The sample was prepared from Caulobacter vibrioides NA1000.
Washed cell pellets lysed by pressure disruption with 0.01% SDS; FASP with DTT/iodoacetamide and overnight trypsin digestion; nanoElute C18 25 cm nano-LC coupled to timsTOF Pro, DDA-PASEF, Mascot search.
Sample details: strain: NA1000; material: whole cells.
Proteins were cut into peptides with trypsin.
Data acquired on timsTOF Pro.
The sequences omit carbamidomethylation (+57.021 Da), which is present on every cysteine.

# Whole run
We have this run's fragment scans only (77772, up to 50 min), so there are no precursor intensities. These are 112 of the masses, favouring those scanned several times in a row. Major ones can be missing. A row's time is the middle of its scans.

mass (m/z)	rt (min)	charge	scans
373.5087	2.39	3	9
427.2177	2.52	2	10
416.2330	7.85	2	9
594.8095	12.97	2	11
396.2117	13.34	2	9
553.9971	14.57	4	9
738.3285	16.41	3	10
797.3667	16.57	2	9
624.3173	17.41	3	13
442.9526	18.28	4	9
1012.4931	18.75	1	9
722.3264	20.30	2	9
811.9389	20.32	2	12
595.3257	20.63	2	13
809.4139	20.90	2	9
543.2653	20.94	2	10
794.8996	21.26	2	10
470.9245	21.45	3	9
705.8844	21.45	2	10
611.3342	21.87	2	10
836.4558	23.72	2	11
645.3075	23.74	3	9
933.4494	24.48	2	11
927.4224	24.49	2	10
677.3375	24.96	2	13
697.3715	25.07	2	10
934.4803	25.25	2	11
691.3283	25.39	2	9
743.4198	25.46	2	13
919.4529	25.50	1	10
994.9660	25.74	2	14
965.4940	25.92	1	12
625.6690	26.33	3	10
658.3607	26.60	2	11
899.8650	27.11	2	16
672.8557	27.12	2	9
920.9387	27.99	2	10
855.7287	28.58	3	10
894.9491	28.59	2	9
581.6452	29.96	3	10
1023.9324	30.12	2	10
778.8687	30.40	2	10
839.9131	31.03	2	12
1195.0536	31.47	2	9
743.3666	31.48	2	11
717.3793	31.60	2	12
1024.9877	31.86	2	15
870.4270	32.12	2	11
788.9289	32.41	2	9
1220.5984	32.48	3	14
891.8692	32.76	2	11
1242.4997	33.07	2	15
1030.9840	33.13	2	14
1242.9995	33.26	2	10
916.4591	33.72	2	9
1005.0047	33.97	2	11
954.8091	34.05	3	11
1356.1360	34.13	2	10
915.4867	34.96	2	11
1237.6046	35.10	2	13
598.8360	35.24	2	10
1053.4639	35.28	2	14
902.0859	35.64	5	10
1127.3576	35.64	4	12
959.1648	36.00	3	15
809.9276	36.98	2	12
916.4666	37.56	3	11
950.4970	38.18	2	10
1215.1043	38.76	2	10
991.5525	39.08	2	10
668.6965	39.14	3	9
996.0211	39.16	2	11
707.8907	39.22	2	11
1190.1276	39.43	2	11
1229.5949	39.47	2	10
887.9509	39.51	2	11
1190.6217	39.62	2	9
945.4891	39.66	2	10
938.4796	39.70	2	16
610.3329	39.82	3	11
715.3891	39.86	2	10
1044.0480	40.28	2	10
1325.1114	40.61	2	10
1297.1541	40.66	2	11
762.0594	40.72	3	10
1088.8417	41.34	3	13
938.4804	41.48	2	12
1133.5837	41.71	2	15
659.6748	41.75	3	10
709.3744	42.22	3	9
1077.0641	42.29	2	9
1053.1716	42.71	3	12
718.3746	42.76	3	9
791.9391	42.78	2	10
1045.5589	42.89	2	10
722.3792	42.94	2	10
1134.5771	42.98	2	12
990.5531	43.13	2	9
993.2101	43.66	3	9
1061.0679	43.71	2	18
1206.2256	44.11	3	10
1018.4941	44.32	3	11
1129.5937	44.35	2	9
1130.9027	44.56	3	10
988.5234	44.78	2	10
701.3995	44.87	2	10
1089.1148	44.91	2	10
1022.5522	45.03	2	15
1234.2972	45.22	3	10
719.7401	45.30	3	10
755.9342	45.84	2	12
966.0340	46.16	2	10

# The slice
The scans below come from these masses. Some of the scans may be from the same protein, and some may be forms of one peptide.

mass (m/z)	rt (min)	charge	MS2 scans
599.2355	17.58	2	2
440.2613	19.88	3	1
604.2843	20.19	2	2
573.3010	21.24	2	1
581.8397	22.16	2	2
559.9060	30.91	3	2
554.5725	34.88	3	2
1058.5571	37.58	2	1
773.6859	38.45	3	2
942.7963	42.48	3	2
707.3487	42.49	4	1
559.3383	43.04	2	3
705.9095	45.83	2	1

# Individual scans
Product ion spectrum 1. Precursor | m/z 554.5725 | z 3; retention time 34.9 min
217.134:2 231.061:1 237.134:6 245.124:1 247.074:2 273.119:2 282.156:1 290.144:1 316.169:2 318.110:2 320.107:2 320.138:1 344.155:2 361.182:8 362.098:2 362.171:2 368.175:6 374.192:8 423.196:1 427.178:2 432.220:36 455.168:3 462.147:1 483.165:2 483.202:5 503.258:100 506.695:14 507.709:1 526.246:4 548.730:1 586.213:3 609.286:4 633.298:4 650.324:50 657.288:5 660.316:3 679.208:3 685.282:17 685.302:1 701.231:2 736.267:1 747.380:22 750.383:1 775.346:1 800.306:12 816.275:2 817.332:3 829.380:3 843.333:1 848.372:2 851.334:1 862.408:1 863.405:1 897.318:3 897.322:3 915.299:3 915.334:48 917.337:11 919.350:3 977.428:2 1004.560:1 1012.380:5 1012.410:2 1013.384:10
What each peak is:
- internal-DD, 231.061
- b2, 237.134
- internal-MD, 247.074
- y2-NH3, 273.119
- y2, 290.144
- internal-MDA, 318.110
- y3-NH3, 344.155
- y3, 361.182
- b3, 368.175
- y7^2, 374.192
- y8-NH3^2, 423.196
- y4, 432.220
- internal-HMDA, 455.168
- b4, 483.202
- y5, 503.258
- b9^2, 506.695
- y6-NH3, 633.298
- y6, 650.324
- a6, 657.288
- b6, 685.282
- y7, 747.380
- b7, 800.306
- y8, 862.408
- b8-H2O, 897.322
- b8, 915.334
- y9, 977.428
- b9, 1012.380
Ranking: {"VHMDAMDDPFAAADR": "99%"}

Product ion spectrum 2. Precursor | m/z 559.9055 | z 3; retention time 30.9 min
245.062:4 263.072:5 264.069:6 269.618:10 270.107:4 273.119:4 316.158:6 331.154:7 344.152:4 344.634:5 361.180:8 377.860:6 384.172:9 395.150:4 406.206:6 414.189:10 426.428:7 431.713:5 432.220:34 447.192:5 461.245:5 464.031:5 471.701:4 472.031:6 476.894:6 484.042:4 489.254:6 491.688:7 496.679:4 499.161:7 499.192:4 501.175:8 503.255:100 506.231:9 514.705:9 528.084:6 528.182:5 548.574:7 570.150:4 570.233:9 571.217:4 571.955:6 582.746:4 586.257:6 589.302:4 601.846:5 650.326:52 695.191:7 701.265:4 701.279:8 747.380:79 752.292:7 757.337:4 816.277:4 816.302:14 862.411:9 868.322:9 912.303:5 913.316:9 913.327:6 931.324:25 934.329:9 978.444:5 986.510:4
Compared with scan 1, this peptide measures about 16.00 Da heavier. The peaks in common include scan 1's y3, y4, y5, y6, y7 and y8. Moved by the same mass: that scan's b3 to 384.172, b4 to 499.192, b6 to 701.279, b7 to 816.302, b8 to 931.324.
What each peak is:
- internal-M[Oxidation]D, 263.072
- y2-NH3, 273.119
- y3-NH3, 344.152
- y3, 361.180
- b3, 384.172
- y8^2, 431.713
- y4, 432.220
- b4, 499.192
- y5, 503.255
- b5, 570.233
- y6, 650.326
- b6, 701.279
- y7, 747.380
- b14^2, 752.292
- b7, 816.302
- y8, 862.411
- b8-H2O, 913.316
- b8, 931.324
Ranking: {"VHM[Oxidation]DAMDDPFAAADR": "99%"}

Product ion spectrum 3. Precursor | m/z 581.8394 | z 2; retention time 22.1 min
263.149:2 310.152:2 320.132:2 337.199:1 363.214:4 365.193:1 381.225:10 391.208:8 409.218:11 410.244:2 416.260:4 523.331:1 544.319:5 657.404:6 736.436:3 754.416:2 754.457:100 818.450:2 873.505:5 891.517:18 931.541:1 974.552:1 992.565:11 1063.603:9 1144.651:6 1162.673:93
What each peak is:
- internal-ATH, 310.152
- a4, 381.225
- b4-H2O, 391.208
- b4, 409.218
- y4, 416.260
- y5, 544.319
- y6, 657.404
- y7, 754.457
- b8, 818.450
- y8, 891.517
- b9, 931.541
- y9-H2O, 974.552
- y9, 992.565
- y10, 1063.603
- p, 1162.673
Ranking: {"VATHPIQALGR": "99%"}

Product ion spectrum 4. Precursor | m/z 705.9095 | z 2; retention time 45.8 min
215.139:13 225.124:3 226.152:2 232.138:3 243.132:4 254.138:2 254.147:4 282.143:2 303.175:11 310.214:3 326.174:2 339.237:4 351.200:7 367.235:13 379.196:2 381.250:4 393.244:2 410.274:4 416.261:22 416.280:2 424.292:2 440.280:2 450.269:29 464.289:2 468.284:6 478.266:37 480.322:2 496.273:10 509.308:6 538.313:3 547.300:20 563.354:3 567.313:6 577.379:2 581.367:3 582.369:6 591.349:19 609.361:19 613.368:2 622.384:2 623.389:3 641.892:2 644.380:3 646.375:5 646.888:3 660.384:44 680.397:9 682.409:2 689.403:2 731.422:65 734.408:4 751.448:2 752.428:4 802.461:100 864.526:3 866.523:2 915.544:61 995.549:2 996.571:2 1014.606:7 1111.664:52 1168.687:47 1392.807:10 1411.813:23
What each peak is:
- a2, 215.139
- b2-H2O, 225.124
- y2, 232.138
- b2, 243.132
- internal-GPV, 254.147
- b3-H2O, 282.143
- y3, 303.175
- internal-PVL, 310.214
- internal-LGPV, 367.235
- b4-H2O, 379.196
- internal-PVLA, 381.250
- y4, 416.261
- a5, 468.284
- b5-H2O, 478.266
- b5, 496.273
- y5, 547.300
- a6, 581.367
- b6-H2O, 591.349
- b6, 609.361
- y6, 660.384
- b7, 680.397
- y7, 731.422
- y8, 802.461
- b9, 864.526
- y9, 915.544
- b10, 995.549
- y10, 1014.606
- y11, 1111.664
- y12, 1168.687
Ranking: {"ELGPVLAALMLAGR": "99%"}

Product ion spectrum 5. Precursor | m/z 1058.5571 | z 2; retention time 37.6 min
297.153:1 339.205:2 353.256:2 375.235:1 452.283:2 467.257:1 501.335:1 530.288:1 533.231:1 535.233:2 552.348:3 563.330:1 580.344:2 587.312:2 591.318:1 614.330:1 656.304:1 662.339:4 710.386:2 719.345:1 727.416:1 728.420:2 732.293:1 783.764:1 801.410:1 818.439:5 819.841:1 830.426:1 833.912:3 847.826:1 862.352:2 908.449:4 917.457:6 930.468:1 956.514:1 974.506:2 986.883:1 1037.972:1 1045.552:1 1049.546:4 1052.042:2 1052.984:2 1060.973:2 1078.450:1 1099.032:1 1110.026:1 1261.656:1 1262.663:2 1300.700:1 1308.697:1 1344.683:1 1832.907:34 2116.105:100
What each peak is:
- internal-PAQ, 297.153
- internal-GIPA, 339.205
- b5, 452.283
- a6, 552.348
- b6, 580.344
- y6, 591.318
- y7, 662.339
- b7-NH3, 710.386
- b7, 727.416
- y9-NH3, 801.410
- y9, 818.439
- y19-NH3^2, 908.449
- b9, 956.514
- y12, 1045.552
- p-H2O^2, 1049.546
- y14, 1261.656
- y14 13C, 1262.663
- y19, 1832.907
- p, 2116.105
Ranking: {"LGIPAQFQTDAGVGVATQGSAK": "90%"}

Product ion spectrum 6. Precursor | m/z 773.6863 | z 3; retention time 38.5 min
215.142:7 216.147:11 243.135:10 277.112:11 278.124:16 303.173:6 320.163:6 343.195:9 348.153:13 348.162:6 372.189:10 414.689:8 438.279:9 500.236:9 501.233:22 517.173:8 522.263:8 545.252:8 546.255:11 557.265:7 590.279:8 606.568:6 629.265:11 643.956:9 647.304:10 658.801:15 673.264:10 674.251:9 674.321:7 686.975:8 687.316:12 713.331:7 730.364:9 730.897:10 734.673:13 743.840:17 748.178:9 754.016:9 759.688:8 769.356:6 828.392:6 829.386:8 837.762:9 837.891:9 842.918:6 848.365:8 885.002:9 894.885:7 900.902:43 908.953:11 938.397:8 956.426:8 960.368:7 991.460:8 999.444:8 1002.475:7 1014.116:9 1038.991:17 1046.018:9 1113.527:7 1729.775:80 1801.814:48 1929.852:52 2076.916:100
What each peak is:
- a2, 215.142
- b2, 243.135
- y2, 303.173
- internal-FEA, 348.153
- b3-H2O, 372.189
- y6^2, 414.689
- b4-H2O, 501.233
- b5, 590.279
- y17^3, 643.956
- b6, 647.304
- y12^2, 743.840
- y16^2, 900.902
- y17-H2O^2, 956.426
- y8, 999.444
- y15, 1729.775
- y17, 1929.852
- y18, 2076.916
Ranking: {"ELFEAGADCLTLGNHSWDQR": "90%"}

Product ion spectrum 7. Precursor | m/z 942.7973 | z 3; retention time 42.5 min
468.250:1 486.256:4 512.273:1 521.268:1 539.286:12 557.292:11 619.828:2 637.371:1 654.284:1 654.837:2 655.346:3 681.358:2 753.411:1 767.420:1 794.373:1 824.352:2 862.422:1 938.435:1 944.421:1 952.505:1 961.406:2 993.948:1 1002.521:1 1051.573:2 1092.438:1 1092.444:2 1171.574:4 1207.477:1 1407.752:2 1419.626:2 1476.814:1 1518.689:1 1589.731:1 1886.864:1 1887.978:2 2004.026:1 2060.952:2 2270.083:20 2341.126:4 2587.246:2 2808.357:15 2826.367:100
What each peak is:
- b4-H2O, 468.250
- b4, 486.256
- b5-H2O, 539.286
- b5, 557.292
- b13^2, 654.837
- b7, 767.420
- y7, 824.352
- b9, 952.505
- y8, 961.406
- b10, 1051.573
- y9, 1092.444
- y10, 1207.477
- b14, 1407.752
- y12, 1419.626
- y13, 1518.689
- y14, 1589.731
- y21, 2270.083
- y22, 2341.126
- p, 2826.367
Ranking: {"ELDKAPLGQVADAVIVDMHCEATSEK": "90%"}

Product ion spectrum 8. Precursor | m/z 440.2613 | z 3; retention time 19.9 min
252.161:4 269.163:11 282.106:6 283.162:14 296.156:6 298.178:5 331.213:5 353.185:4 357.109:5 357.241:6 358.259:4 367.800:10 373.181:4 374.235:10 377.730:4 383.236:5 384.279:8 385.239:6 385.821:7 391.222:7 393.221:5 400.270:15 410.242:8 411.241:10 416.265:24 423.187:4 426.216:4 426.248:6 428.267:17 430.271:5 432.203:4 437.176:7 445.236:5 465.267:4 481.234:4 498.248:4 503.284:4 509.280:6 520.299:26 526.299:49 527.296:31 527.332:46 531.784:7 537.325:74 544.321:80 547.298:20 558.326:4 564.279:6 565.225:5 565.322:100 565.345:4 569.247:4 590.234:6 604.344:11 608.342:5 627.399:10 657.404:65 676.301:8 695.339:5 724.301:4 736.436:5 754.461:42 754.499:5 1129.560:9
Against scan 3, this peptide measures about 156.10 Da heavier. Shared peaks include that scan's y4, y5, y6 and y7. Moved by the same mass: that scan's b4 to 565.322 (b5 here).
What each peak is:
- b5^2, 283.162
- y7^2, 377.730
- a4, 400.270
- internal-PIQA, 410.242
- b4-NH3, 411.241
- y4, 416.265
- b4, 428.267
- y5-NH3, 527.296
- a5, 537.325
- y5, 544.321
- b5, 565.322
- y6, 657.404
- y7, 754.461
Ranking: {"RVATHPIQALGR": "90%"}

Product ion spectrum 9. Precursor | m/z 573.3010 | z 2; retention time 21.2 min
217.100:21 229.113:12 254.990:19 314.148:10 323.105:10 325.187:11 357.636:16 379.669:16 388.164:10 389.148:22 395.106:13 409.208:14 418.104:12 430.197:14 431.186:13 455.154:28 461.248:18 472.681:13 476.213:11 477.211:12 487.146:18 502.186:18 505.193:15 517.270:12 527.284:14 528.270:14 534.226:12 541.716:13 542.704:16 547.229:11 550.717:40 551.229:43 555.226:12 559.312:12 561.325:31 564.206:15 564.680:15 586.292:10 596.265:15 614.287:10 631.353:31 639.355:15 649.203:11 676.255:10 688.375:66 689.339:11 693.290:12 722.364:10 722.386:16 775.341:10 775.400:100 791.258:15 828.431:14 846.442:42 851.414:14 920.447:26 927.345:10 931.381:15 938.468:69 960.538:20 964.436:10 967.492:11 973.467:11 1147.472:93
What each peak is:
- y4, 461.248
- b7, 586.292
- y6, 631.353
- y7, 688.375
- y8, 775.400
- y9-H2O, 828.431
- y9, 846.442
Ranking: {"ADLASGAVSQAR": "99%"}

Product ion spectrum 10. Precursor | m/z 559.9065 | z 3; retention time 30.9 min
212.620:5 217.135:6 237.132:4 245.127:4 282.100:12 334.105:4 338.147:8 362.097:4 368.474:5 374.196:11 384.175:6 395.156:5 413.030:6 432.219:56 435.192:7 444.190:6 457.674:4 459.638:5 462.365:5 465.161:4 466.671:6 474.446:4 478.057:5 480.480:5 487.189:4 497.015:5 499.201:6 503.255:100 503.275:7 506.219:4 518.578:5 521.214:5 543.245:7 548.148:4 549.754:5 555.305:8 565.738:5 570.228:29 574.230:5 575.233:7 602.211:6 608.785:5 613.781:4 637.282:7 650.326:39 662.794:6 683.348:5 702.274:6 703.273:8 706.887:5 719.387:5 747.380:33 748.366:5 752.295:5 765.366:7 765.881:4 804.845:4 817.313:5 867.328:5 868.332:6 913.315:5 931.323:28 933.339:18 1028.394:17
The same precursor as scan 2 and at about the same time. The peaks in common include scan 2's b4, b5, b8, b14^2, y4, y5, y6 and y7.
What each peak is:
- internal-PF-CO, 217.135
- b2, 237.132
- internal-PF, 245.127
- internal-M[Oxidation]DA, 334.105
- y7^2, 374.196
- b3, 384.175
- y4, 432.219
- b4, 499.201
- y5, 503.255
- b5, 570.228
- y6, 650.326
- y7, 747.380
- b14^2, 752.295
- b8-CH4SO, 867.328
- b8-H2O, 913.315
- b8, 931.323
- b9, 1028.394
Ranking: {"VHM[Oxidation]DAMDDPFAAADR": "98%"}

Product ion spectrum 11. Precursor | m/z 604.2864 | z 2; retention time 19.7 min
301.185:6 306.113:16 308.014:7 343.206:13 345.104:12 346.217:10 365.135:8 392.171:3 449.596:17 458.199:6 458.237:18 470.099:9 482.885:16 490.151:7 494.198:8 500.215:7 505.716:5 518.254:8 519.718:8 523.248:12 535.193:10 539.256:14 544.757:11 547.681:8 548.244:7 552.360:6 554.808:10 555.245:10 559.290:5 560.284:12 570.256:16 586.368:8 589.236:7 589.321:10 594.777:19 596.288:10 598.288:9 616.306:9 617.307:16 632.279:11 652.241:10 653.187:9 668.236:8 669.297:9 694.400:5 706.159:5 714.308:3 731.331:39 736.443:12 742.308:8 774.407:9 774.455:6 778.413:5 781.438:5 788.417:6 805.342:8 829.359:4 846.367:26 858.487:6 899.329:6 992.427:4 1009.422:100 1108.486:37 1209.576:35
What each peak is:
- y3, 343.206
- y4, 458.237
- y5, 559.290
- y6-H2O, 598.288
- y6, 616.306
- y7-NH3, 714.308
- y7, 731.331
- y8, 846.367
- y9, 1009.422
- y10, 1108.486
Ranking: {"VVYDDGTDPAR": "99%"}

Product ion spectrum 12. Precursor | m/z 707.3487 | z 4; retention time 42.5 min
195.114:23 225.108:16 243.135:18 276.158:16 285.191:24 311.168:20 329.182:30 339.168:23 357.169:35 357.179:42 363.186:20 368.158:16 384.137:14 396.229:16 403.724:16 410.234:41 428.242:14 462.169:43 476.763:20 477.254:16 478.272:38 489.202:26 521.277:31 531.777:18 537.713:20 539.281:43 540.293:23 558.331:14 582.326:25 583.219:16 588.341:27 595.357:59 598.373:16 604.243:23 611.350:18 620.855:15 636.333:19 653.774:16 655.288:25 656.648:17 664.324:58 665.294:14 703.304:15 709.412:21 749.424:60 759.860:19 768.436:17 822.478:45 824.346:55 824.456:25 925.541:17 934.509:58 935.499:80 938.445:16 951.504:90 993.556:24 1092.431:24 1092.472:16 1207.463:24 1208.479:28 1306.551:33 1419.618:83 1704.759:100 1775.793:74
The same neutral mass as scan 7, at another charge and at about the same time. Recurring here: scan 7's y7, y9, y10 and y12.
What each peak is:
- b2, 243.135
- y2, 276.158
- internal-VADA, 357.179
- y3, 363.186
- internal-DMH, 384.137
- b8-H2O^2, 403.724
- internal-CEAT, 462.169
- b9^2, 476.763
- y9-H2O^2, 537.713
- b5-H2O, 539.281
- y10^2, 604.243
- b6-H2O, 636.333
- y11^2, 653.774
- y6, 664.324
- b7-H2O, 749.424
- y13^2, 759.860
- y7, 824.346
- b8, 824.456
- b9-H2O, 934.509
- b9-NH3, 935.499
- y9, 1092.431
- y10, 1207.463
- y11, 1306.551
- y12, 1419.618
- y15, 1704.759
- y16, 1775.793
Ranking: {"ELDKAPLGQVADAVIVDMHCEATSEK": "99%"}

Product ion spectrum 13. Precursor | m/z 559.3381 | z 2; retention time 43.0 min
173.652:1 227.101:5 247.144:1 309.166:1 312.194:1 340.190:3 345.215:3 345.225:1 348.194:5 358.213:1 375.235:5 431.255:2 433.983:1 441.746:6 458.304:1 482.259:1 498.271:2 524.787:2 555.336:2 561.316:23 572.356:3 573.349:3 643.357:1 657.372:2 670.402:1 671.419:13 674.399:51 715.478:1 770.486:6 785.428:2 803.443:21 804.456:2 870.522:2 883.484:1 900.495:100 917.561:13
What each peak is:
- y3, 345.225
- b3, 348.194
- y4, 458.304
- y5, 572.356
- b6-NH3, 643.357
- y6, 671.419
- y7, 770.486
- y8, 917.561
Ranking: {"TVFVVNLLGR": "99%"}
Further peaks fit a co-eluting peptide: AFPELWSLR, 2+, precursor 559.80. Ions: y3 375.235, y4 561.316, y5 674.399, y6 803.443, y7 900.495

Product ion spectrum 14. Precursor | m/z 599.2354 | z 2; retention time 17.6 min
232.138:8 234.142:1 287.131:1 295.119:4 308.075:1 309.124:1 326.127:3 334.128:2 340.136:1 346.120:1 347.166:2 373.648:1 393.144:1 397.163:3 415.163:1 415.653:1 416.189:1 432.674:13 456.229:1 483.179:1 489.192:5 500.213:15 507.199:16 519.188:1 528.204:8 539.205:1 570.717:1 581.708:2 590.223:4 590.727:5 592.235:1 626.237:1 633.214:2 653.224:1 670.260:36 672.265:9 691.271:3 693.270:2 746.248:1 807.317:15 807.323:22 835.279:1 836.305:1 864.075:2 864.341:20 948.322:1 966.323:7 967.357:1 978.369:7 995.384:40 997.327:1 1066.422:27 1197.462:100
What each peak is:
- y2, 232.138
- internal-MGH, 326.127
- b3, 334.128
- y3, 347.166
- internal-AMGH, 397.163
- y7^2, 432.674
- y4-H2O, 489.192
- a5, 500.213
- y4, 507.199
- b5, 528.204
- p-H2O^2, 590.223
- p-NH3^2, 590.727
- y5-NH3, 653.224
- y5, 670.260
- b6, 691.271
- y6, 807.323
- y7, 864.341
- b8-H2O, 948.322
- b8, 966.323
- y8-NH3, 978.369
- y8, 995.384
- y9, 1066.422
- p, 1197.462
Ranking: {"MAMGHYCDGR": "99%"}

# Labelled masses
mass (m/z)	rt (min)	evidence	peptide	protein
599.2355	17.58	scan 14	MAMGHYCDGR	Metallophosphatase domain protein (A0A0H3CEN8)
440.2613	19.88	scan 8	RVATHPIQALGR	Organic solvent resistance transport system permease (A0A0H3CEF2)
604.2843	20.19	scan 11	VVYDDGTDPAR	Beta-glucosidase (A0A0H3C8F1)
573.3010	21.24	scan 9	ADLASGAVSQAR	Beta-glucosidase (A0A0H3C8F1)
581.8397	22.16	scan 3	VATHPIQALGR	Organic solvent resistance transport system permease (A0A0H3CEF2)
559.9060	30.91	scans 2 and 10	VHM[Oxidation]DAMDDPFAAADR	Metallophosphatase domain protein (A0A0H3CEN8)
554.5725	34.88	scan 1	VHMDAMDDPFAAADR	Metallophosphatase domain protein (A0A0H3CEN8)
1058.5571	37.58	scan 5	LGIPAQFQTDAGVGVATQGSAK	Beta-glucosidase (A0A0H3C8F1)
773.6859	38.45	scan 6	ELFEAGADCLTLGNHSWDQR	Metallophosphatase domain protein (A0A0H3CEN8)
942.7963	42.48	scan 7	ELDKAPLGQVADAVIVDMHCEATSEK	Metallophosphatase domain protein (A0A0H3CEN8)
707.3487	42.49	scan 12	ELDKAPLGQVADAVIVDMHCEATSEK	Metallophosphatase domain protein (A0A0H3CEN8)
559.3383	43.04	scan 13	TVFVVNLLGR	Metallophosphatase domain protein (A0A0H3CEN8)
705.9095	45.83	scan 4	ELGPVLAALMLAGR	Organic solvent resistance transport system permease (A0A0H3CEF2)

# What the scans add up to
- Scans 1, 2, 6, 7, 10, 12, 13 and 14: 5 peptides of Metallophosphatase domain protein (CCNA_03353, A0A0H3CEN8). These scans cover residues 58-77 and 116-176 of its 277 residues.
- Scans 3, 4 and 8: 3 peptides of Organic solvent resistance transport system permease (CCNA_03809, A0A0H3CEF2). These scans cover residues 9-20 and 107-120 of its 269 residues.
- Scans 5, 9 and 11: 3 peptides of Beta-glucosidase (CCNA_01019, A0A0H3C8F1). These scans cover residues 101-122, 327-338 and 466-476 of its 758 residues.